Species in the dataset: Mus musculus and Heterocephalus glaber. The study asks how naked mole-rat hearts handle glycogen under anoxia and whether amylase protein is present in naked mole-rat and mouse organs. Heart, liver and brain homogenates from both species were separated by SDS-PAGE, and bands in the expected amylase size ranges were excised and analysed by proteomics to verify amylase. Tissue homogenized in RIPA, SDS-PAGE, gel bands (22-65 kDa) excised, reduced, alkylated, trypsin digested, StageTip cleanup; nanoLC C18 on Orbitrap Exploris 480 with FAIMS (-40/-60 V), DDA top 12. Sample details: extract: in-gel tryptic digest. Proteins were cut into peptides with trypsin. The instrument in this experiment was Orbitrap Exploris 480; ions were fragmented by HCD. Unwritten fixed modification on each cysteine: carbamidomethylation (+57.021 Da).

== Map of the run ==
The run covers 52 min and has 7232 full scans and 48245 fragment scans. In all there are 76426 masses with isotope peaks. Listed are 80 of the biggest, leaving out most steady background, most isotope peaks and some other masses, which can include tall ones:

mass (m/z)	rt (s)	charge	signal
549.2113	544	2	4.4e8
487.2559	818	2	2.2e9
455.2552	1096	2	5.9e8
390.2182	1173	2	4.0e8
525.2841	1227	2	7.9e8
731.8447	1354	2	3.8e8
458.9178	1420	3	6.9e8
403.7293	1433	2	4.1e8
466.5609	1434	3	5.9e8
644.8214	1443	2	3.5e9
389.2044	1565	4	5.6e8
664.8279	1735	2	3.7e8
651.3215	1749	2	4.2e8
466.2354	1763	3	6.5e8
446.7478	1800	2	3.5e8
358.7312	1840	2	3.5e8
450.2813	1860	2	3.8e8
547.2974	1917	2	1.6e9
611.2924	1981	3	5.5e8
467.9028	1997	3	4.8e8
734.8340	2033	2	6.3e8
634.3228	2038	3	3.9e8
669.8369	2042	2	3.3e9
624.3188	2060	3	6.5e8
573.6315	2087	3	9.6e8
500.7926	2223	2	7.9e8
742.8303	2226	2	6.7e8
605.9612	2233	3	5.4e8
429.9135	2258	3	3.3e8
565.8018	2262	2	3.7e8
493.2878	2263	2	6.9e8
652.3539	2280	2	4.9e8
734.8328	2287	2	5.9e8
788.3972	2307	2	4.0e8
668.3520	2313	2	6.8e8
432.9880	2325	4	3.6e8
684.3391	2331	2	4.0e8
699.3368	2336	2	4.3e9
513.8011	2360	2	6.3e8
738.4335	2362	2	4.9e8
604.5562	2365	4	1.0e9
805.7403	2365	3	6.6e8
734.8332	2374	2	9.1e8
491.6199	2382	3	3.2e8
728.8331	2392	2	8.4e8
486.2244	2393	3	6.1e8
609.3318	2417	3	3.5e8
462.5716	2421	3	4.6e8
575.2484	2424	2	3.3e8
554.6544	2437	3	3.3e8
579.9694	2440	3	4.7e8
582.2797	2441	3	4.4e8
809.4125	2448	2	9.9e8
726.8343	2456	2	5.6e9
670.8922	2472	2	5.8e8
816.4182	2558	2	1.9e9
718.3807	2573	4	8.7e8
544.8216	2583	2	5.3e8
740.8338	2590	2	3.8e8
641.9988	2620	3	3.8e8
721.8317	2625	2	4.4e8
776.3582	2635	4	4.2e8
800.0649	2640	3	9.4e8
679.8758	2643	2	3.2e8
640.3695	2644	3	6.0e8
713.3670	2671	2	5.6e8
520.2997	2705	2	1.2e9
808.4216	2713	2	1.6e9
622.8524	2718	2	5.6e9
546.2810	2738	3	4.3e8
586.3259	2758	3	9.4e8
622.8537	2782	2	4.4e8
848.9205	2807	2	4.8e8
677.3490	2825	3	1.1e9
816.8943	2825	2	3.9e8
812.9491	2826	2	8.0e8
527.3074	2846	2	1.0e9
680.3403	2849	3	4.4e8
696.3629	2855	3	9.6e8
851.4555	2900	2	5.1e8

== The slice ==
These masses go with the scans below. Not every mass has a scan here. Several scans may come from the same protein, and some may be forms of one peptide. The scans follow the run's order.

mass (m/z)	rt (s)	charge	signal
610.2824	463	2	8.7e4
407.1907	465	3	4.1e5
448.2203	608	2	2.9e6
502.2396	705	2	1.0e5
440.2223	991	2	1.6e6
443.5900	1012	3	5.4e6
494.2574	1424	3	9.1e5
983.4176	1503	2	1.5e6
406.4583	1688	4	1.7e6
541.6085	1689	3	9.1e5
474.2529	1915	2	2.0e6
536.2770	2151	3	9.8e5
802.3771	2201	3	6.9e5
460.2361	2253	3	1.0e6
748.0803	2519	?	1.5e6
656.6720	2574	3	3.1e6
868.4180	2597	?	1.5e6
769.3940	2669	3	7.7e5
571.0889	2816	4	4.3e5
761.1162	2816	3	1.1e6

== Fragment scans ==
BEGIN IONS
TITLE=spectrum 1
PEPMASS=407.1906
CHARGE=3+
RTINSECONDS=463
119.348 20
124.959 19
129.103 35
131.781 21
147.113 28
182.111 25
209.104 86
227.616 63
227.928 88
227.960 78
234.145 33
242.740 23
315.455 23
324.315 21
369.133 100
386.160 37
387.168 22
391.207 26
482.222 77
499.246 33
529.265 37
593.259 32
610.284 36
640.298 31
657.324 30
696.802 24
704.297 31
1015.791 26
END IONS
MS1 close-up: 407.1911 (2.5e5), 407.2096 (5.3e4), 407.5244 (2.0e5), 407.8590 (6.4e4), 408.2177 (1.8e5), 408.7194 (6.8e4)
What each peak is:
369.133	b3
209.104	b2
482.222	b4
610.284	b5
129.103	y1-18
234.145	y2
593.259	b5-17
147.113	y1
Potential peptides:
- AHCIQQM[+15.9949]TSK (confidence 0.99)
Source protein: Septin-5 (Septin5, Q9Z2Q6, Mus musculus)

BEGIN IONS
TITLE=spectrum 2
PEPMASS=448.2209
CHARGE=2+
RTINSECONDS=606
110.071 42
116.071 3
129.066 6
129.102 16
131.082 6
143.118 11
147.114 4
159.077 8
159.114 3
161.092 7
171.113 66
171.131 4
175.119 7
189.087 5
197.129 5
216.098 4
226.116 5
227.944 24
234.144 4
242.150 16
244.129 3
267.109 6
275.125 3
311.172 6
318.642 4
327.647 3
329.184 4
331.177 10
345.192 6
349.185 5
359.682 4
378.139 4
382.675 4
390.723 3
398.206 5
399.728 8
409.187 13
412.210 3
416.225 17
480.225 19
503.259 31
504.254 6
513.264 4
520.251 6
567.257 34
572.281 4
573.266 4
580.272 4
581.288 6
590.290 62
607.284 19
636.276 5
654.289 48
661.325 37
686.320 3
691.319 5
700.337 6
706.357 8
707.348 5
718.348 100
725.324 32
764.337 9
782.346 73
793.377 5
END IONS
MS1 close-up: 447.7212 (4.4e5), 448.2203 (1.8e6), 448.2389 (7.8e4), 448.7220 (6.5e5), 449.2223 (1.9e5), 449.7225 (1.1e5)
What each peak is:
718.348	y8-64
782.346	y8
171.113	b2
590.290	y6-64
654.289	y6
661.325	y7-64
567.257	y5
725.324	y7
503.259	y5-64
480.225	y4
416.225	y4-64
242.150	b3
409.187	y3
143.118	a2
764.337	y8-18
159.077	internal AS
175.119	y1
311.172	b4-18
129.066	internal GA
131.082	internal AS-28
636.276	y6-18
398.206	b5-18
318.642	y6-18^2+
382.675	y8-18^2+
329.184	b4
216.098	internal GAS
327.647	y6^2+
275.125	y5-18^2+
Potential peptides:
- LGASSASM[+15.9949]R (confidence 0.99)
Source protein: IgLON family member 5 (Iglon5, Q8HW98, Mus musculus)

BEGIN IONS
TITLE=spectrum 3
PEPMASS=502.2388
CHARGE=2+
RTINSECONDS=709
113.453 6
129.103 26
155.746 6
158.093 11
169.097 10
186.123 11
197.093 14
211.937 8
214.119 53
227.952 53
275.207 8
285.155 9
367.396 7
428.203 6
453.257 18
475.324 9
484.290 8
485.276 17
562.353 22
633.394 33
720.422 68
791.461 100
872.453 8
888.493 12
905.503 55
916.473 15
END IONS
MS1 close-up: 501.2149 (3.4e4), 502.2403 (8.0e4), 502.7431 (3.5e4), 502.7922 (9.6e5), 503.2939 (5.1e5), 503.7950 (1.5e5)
What each peak is: -
Potential peptides: unknown
Seems to contain ions of: VNASASSLKK (2+), giving b2 214.119, y2 275.207, b3 285.155, y4 475.324, y5 562.353, y6 633.394, y7 720.422, y8 791.461, y9 905.503

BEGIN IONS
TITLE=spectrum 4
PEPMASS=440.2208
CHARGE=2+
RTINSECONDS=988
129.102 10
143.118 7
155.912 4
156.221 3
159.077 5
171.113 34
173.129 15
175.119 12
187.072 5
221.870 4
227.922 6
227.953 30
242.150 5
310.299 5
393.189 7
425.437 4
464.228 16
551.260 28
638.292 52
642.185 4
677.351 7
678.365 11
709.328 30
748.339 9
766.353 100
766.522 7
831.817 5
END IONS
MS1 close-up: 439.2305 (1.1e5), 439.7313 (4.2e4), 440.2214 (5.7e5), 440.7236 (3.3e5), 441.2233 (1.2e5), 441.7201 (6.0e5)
Compared with scan 2, the neutral mass is about 16.00 Da lighter. Shared peaks include scan 2's b2, b3 and y1. Shifted by that mass: that scan's y3 to 393.189, y4 to 464.228, y5 to 551.260, y6 to 638.292, y7 to 709.328.
What each peak is:
766.353	y8
638.292	y6
171.113	b2
709.328	y7
551.260	y5
464.228	y4
175.119	y1
748.339	y8-18
143.118	a2
393.189	y3
242.150	b3
159.077	internal AS
Potential peptides:
- LGASSASMR (confidence 0.99)
Source protein: IgLON family member 5 (Iglon5, Q8HW98, Mus musculus)

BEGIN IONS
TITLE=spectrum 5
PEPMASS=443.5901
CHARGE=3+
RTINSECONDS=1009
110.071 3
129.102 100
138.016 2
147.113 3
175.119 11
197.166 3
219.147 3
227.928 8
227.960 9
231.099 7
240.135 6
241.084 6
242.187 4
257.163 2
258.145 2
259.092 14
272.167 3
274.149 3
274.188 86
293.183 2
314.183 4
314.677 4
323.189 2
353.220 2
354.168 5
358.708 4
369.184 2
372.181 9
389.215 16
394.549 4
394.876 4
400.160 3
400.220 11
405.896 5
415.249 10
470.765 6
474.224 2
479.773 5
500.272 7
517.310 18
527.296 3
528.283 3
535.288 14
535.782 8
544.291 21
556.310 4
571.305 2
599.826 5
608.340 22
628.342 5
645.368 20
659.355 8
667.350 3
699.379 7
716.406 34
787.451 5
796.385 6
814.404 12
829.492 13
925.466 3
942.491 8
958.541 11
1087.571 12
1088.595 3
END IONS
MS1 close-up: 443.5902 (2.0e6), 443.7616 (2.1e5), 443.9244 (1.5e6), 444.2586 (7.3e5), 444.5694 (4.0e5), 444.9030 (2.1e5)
What each peak is:
274.188	y2
716.406	y6
608.340	y10^2+
544.291	y9^2+
645.368	y5
517.310	y4
389.215	y3
535.288	y9-18^2+
259.092	internal EE
829.492	y7
1087.571	y9
175.119	y1
958.541	y8
415.249	y7^2+
535.782	y9-17^2+
699.379	y6-17
231.099	internal EE-28
500.272	b4
240.135	internal KE-18
241.084	internal EE-18
470.765	y8-18^2+
405.896	y10^3+
599.826	y10-17^2+
628.342	y5-17
479.773	y8^2+
314.183	y5-18^2+
242.187	b2
314.677	y5-17^2+
358.708	y6^2+
323.189	y5^2+
257.163	y2-17
258.145	internal KE
353.220	b3-18
Potential peptides:
- LKEELAQKDVR (confidence 0.99)
Source protein: Coronin (CORO2B, A0A0P6J9L6, Heterocephalus glaber)

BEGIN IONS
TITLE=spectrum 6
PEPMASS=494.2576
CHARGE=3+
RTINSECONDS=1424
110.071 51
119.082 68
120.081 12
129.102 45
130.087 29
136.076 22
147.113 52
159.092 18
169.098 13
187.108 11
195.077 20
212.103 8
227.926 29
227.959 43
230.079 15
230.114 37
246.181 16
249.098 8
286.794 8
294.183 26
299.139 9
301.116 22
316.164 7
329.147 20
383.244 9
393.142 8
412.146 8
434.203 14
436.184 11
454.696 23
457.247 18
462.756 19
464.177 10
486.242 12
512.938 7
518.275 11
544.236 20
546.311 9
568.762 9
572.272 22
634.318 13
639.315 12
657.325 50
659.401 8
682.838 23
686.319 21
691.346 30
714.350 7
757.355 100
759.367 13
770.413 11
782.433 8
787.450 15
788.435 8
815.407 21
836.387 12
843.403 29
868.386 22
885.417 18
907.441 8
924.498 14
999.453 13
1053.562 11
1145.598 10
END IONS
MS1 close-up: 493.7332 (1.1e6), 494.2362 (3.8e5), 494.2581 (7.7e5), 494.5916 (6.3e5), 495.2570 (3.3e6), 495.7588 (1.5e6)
What each peak is:
147.113	y1
110.071	immonium H
129.102	y1-18
691.346	y11^2+
130.087	y1-17
682.838	y11-17^2+
136.076	immonium Y
329.147	b3
462.756	y7^2+
246.181	y2
787.450	y6
924.498	y7
634.318	y10^2+
518.275	y8-18^2+
770.413	y6-17
1053.562	y8
546.311	y4
383.244	y3
Potential peptides:
- VNDVEHQIYHVK (confidence 0.99)
Source protein: Amine oxidase (MAOB, A0A0P6JED9, Heterocephalus glaber)
Likely interfering peptide: TQANDYFK (2+), giving b2 230.114, y2 294.183, y3 457.247, y4 572.272, y5 686.319, y6 757.355, y7 885.417

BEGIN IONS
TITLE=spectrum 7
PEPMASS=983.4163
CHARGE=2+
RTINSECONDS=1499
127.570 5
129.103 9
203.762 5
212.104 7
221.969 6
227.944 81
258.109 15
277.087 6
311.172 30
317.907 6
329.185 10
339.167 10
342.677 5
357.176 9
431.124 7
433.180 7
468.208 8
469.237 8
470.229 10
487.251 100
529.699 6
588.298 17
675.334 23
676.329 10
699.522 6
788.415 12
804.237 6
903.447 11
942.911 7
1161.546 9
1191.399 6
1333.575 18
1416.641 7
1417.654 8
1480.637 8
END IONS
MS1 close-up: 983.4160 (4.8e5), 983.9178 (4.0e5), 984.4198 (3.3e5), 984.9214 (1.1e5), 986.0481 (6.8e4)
What each peak is:
487.251	y4
675.334	y6
1333.575	y12
588.298	y5
258.109	b3
788.415	y7
903.447	y8
339.167	b4-18
470.229	y4-17
329.185	a4
129.103	y1-18
1161.546	y10
357.176	b4
469.237	y4-18
468.208	b5-18
212.104	internal PN
277.087	internal EM[+15.9949]
Potential peptides:
- EAGVEM[+15.9949]GDEEDLSTPNEK (confidence 0.99)
Source protein: Aspartate--tRNA ligase, cytoplasmic (Dars, G5B1T3, Heterocephalus glaber)

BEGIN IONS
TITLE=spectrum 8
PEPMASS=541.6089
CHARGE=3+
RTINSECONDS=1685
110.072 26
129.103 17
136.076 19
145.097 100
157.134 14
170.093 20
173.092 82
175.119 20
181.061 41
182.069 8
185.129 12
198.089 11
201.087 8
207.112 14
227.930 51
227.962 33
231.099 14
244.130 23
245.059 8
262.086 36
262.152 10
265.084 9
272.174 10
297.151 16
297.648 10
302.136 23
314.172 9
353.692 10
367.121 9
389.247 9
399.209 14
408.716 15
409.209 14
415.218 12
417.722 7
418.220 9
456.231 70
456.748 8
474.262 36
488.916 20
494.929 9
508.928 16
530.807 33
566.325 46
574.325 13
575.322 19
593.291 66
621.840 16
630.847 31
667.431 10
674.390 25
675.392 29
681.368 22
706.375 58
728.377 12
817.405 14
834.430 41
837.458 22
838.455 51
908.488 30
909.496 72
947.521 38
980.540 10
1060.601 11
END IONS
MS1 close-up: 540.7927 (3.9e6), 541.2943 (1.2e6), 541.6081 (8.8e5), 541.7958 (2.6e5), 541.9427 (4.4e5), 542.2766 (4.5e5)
What each peak is:
173.092	internal EA-28
456.231	y4
593.291	y5
706.375	y6
566.325	y10^2+
834.430	y7
947.521	y8
262.086	b2
474.262	y8^2+
530.807	y9^2+
630.847	y11^2+
110.072	immonium H
302.136	internal TEA
681.368	y12^2+
175.119	y1
297.151	y5^2+
621.840	y11-18^2+
408.716	y7-18^2+
231.099	internal TE
409.209	y7-17^2+
817.405	y7-17
399.209	y3
157.134	internal AL-28
415.218	internal TEAL
185.129	internal AL
198.089	b2-64
1060.601	y9
262.152	y2
353.692	y6^2+
314.172	internal EAL
245.059	b2-17
201.087	internal EA
417.722	y7^2+
Potential peptides:
- NM[+15.9949]TEALLQLHGHSR (confidence 0.99)
Source protein: Coronin (CORO2B, A0A0P6J9L6, Heterocephalus glaber)

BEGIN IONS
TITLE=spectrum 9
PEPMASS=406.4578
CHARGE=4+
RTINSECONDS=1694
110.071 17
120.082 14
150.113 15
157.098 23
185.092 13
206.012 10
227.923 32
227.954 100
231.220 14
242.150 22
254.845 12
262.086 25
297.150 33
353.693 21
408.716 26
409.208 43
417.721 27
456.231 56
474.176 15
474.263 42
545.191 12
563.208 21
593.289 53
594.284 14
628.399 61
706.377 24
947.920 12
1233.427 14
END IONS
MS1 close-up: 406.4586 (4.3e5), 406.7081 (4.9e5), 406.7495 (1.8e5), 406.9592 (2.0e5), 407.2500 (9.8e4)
Same neutral mass as scan 8, in a different charge state and at about the same time. Recurring here: that scan's b2, y4, y5, y5^2+, y6, y6^2+, y7^2+ and y8^2+.
What each peak is:
456.231	y4
593.289	y5
409.208	y7-17^2+
474.263	y8^2+
297.150	y5^2+
417.721	y7^2+
408.716	y7-18^2+
262.086	b2
706.377	y6
242.150	internal LQ
563.208	b5
353.693	y6^2+
110.071	immonium H
Potential peptides:
- NM[+15.9949]TEALLQLHGHSR (confidence 0.99)
Source protein: Coronin (CORO2B, A0A0P6J9L6, Heterocephalus glaber)

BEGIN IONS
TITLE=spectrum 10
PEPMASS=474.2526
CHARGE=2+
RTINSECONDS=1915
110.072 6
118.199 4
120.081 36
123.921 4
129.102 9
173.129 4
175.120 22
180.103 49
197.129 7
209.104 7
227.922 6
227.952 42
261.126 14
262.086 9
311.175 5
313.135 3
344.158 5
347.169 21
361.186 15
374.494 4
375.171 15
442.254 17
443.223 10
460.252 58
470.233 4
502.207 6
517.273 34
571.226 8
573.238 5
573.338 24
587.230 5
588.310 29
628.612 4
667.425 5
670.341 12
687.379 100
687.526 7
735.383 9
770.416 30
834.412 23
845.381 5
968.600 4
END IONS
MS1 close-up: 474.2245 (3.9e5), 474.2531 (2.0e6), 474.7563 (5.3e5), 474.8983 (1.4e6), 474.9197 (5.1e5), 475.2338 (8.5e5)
What each peak is:
687.379	y6
460.252	y4
770.416	y7-64
573.338	y5
834.412	y7
175.120	y1
347.169	y3
442.254	p-64^2+
375.171	b3
261.126	b2
443.223	y4-17
262.086	internal M[+15.9949]N
197.129	b2-64
Potential peptides:
- IM[+15.9949]NLLGDR (confidence 0.99)
Source protein: Amine oxidase (MAOB, A0A0P6JED9, Heterocephalus glaber)

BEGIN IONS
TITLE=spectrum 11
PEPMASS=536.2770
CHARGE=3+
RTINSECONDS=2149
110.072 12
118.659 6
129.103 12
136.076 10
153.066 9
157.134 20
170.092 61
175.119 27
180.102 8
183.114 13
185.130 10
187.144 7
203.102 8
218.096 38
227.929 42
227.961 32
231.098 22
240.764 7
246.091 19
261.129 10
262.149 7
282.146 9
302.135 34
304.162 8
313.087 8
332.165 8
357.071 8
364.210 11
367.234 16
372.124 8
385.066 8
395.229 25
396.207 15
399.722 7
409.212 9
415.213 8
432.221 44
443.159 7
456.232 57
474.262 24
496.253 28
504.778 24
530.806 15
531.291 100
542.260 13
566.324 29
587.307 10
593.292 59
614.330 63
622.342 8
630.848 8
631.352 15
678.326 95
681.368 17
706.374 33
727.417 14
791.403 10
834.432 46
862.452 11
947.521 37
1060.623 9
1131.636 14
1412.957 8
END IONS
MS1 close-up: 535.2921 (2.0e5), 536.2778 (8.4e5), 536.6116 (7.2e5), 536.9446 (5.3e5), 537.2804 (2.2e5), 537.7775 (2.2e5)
Compared with scan 9, this peptide measures about 15.99 Da lighter. The peaks in common include that scan's y4, y5, y6 and y8^2+. Moved by the same mass: scan 9's b2 to 246.091.
What each peak is:
593.292	y5
456.232	y4
834.432	y7
218.096	a2
947.521	y8
302.135	internal TEA
706.374	y6
566.324	y10^2+
175.119	y1
474.262	y8^2+
246.091	b2
681.368	y12^2+
530.806	y9^2+
1131.636	y10
110.072	immonium H
409.212	y7-17^2+
630.848	y11^2+
262.149	y2
Potential peptides:
- NMTEALLQLHGHSR (confidence 0.99)
Source protein: Coronin (CORO2B, A0A0P6J9L6, Heterocephalus glaber)

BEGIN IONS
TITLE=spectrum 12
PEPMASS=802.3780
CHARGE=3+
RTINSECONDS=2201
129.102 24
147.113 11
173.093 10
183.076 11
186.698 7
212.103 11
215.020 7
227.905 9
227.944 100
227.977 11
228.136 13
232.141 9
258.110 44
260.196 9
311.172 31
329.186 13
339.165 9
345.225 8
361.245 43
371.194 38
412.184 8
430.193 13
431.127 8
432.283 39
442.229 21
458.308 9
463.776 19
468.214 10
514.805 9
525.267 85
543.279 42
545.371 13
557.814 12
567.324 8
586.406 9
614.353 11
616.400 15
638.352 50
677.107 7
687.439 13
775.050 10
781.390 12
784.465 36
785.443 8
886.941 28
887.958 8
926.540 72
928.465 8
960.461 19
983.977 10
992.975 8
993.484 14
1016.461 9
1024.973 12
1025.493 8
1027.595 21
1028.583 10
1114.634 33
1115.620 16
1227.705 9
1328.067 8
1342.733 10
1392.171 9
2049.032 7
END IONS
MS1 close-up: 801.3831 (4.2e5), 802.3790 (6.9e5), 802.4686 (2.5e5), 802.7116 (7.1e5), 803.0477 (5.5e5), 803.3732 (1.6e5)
Compared with scan 7, the neutral mass is about 439.29 Da heavier. The peaks in common include scan 7's b3. Shifted by that mass: that scan's y4 to 926.540 (y8 here), y5 to 1027.595 (y9 here), y6 to 1114.634 (y10 here), y7 to 1227.705 (y11 here), y8 to 1342.733 (y12 here).
What each peak is:
926.540	y8
258.110	b3
1114.634	y10
886.941	y16^2+
1027.595	y9
463.776	y8^2+
960.461	y17^2+
993.484	y18-64^2+ isotope
228.136	internal AGV
557.814	y10^2+
1024.973	y18^2+
183.076	b2-18
614.353	y11^2+
1342.733	y12
468.214	b5-18
173.093	a2
232.141	y2
1227.705	y11
586.406	y5
458.308	y4
339.165	b4-18
1016.461	y18-17^2+
992.975	y18-64^2+
345.225	y3
Potential peptides:
- EAGVEM[+15.9949]GDEEDLSTPNEKLLGR (confidence 0.99)
Source protein: Aspartate--tRNA ligase, cytoplasmic (Dars, G5B1T3, Heterocephalus glaber)

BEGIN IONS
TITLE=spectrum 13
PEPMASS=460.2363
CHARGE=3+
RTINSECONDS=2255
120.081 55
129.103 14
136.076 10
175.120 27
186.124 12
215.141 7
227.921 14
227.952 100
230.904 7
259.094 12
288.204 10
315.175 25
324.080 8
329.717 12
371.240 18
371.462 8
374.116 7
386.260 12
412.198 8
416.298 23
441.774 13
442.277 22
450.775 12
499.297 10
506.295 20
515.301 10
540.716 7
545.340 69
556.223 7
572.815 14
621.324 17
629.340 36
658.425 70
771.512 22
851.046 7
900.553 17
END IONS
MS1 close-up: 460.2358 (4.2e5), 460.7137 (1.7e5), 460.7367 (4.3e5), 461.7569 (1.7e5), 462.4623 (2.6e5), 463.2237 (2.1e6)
What each peak is:
658.425	y5
545.340	y4
175.120	y1
416.298	y3
771.512	y6
506.295	y8-18^2+
900.553	y7
572.815	y9^2+
441.774	y7-18^2+
450.775	y7^2+
259.094	internal EE
386.260	y6^2+
329.717	y5^2+
288.204	y2
515.301	y8^2+
Potential peptides:
- M[+15.9949]SDEEILEKLR (confidence 0.99)
Source protein: Serine/threonine-protein kinase PAK 1 (Pak1, O88643, Mus musculus)

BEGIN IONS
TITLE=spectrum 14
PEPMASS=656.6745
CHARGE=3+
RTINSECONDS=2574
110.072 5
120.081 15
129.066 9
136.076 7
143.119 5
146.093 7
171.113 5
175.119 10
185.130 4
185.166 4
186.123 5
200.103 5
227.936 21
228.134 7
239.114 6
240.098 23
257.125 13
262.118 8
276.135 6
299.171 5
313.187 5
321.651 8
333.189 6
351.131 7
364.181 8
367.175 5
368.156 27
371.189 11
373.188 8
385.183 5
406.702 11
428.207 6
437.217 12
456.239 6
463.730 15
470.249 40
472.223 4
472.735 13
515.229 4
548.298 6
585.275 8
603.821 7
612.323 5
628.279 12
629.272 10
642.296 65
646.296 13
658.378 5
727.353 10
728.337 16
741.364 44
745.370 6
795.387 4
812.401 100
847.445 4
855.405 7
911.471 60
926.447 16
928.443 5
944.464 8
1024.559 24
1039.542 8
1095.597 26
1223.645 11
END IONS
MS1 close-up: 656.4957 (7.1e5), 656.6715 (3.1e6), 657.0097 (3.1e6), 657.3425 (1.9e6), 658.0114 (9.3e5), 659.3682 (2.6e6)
What each peak is:
812.401	y8
642.296	y6
911.471	y9
741.364	y7
470.249	y4
368.156	b3-17
1095.597	y11
1024.559	y10
240.098	b2-17
728.337	b6-17
926.447	b8-18
120.081	immonium F
646.296	b5
257.125	b2
628.279	b5-18
1223.645	y12
406.702	y8^2+
371.189	y7^2+
629.272	b5-17
727.353	b6-18
175.119	y1
1039.542	b9-18
944.464	b8
262.118	internal FN
321.651	y6^2+
585.275	y5
855.405	b7-18
228.134	internal VQ
603.821	y12-17^2+
239.114	b2-18
456.239	y9^2+
276.135	internal QF
333.189	y3
745.370	b6
548.298	y11^2+
110.072	immonium H
367.175	b3-18
171.113	internal VA
200.103	internal QA
143.119	internal VA-28
385.183	b3
299.171	internal VQA
612.323	y12^2+
313.187	internal QAL
185.130	internal AL
515.229	b4-17
847.445	y16-18^2+
Potential peptides:
- QQQFNVQALVAVGDHASR (confidence 0.99)
Source protein: Aspartate--tRNA ligase, cytoplasmic (Dars, G5B1T3, Heterocephalus glaber)

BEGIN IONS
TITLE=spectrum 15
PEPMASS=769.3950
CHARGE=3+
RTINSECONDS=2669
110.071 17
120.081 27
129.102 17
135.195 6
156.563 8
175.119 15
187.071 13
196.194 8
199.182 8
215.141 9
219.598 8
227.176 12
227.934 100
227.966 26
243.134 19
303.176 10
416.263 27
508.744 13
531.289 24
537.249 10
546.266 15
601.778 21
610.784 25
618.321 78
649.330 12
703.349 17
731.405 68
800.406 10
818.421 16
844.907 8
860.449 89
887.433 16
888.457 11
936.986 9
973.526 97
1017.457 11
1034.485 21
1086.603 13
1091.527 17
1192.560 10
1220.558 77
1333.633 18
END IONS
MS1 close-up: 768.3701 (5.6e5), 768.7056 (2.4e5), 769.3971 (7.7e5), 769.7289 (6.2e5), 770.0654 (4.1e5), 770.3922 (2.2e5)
What each peak is:
973.526	y8
860.449	y7
618.321	y5
1220.558	b11
731.405	y6
120.081	immonium F
416.263	y3
610.784	b11^2+
531.289	y4
601.778	b11-18^2+
1034.485	b9
243.134	internal EI
1333.633	b12
1091.527	b10
818.421	b7
887.433	b8-18
546.266	b10^2+
175.119	y1
187.071	internal EG
1086.603	y9
508.744	b9-18^2+
227.176	internal IL
1017.457	b9-17
888.457	b16^2+
303.176	y2
1192.560	a11
537.249	b10-18^2+
800.406	b7-18
215.141	internal EI-28
199.182	internal IL-28
Potential peptides:
- QLRDGFTSEGEILEISDIQR (confidence 0.99)
Source protein: IgLON family member 5 (Iglon5, Q8HW98, Mus musculus)

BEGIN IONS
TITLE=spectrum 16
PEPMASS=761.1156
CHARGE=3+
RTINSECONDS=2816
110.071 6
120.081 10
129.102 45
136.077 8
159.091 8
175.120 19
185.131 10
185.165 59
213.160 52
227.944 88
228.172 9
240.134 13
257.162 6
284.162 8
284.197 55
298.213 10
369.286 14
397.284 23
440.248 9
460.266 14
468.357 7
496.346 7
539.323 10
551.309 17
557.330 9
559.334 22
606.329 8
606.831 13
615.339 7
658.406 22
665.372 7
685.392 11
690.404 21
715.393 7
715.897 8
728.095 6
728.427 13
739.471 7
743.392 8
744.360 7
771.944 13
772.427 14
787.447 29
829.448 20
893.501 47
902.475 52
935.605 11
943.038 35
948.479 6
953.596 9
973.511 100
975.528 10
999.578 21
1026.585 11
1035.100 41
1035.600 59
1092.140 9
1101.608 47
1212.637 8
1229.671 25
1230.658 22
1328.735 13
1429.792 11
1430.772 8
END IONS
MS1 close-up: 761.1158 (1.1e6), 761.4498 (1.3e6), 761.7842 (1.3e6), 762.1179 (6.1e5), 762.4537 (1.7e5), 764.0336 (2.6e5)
What each peak is:
973.511	y8
185.165	a2
1035.600	y18^2+ isotope
284.197	b3
902.475	y7
213.160	b2
893.501	y15^2+
1101.608	y9
1035.100	y18^2+
943.038	y16^2+
787.447	y6
1229.671	y10
397.284	b4
559.334	y4
658.406	y5
999.578	y17^2+
829.448	y14^2+
175.120	y1
551.309	y9^2+
369.286	a4
460.266	y3
728.427	y19^3+ isotope
1328.735	y11
771.944	y13^2+
606.831	y10-17^2+
935.605	b9-18
1429.792	y12
1026.585	y18-17^2+
185.131	internal LA
298.213	internal LAL
953.596	b9
228.172	internal VK
1212.637	y10-17
606.329	y10-18^2+
715.897	y12^2+ isotope
159.091	immonium W
615.339	y10^2+
468.357	a5
496.346	b5
739.471	b7
715.393	y12^2+
728.095	y19^3+
257.162	y2-17
Potential peptides:
- VLALVKDLTVQKADEVVWVR (confidence 0.99)
Source protein: Aspartate--tRNA ligase, cytoplasmic (Dars, G5B1T3, Heterocephalus glaber)

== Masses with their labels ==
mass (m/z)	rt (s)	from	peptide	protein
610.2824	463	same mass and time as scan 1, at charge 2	AHCIQQM[+15.9949]TSK	Septin5
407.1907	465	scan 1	AHCIQQM[+15.9949]TSK	Septin5
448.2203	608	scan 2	LGASSASM[+15.9949]R	Iglon5
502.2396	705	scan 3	unknown	-
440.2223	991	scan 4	LGASSASMR	Iglon5
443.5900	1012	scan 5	LKEELAQKDVR	CORO2B
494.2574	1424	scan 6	VNDVEHQIYHVK	MAOB
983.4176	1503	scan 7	EAGVEM[+15.9949]GDEEDLSTPNEK	Dars
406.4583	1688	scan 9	NM[+15.9949]TEALLQLHGHSR	CORO2B
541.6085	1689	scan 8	NM[+15.9949]TEALLQLHGHSR	CORO2B
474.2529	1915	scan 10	IM[+15.9949]NLLGDR	MAOB
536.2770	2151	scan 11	NMTEALLQLHGHSR	CORO2B
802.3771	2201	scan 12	EAGVEM[+15.9949]GDEEDLSTPNEKLLGR	Dars
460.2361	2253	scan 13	M[+15.9949]SDEEILEKLR	Pak1
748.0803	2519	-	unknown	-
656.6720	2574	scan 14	QQQFNVQALVAVGDHASR	Dars
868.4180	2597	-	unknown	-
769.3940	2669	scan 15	QLRDGFTSEGEILEISDIQR	Iglon5
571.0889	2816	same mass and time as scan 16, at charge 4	VLALVKDLTVQKADEVVWVR	Dars
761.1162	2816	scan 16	VLALVKDLTVQKADEVVWVR	Dars

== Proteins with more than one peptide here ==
- Scans 2, 4 and 15: 2 peptides of IgLON family member 5 (Iglon5, Q8HW98, Mus musculus). These scans cover residues 168-187 and 297-305 of its 336 residues.
- Scans 5, 8, 9 and 11: 2 peptides of Coronin (CORO2B, A0A0P6J9L6, Heterocephalus glaber). These scans cover residues 125-138 and 452-462 of its 480 residues.
- Scans 6 and 10: 2 peptides of Amine oxidase (MAOB, A0A0P6JED9, Heterocephalus glaber). These scans cover residues 82-93 and 221-228 of its 520 residues.
- Scans 7, 12, 14 and 16: 4 peptides of Aspartate--tRNA ligase, cytoplasmic (Dars, G5B1T3, Heterocephalus glaber). These scans cover residues 44-63, 82-99 and 357-378 of its 501 residues.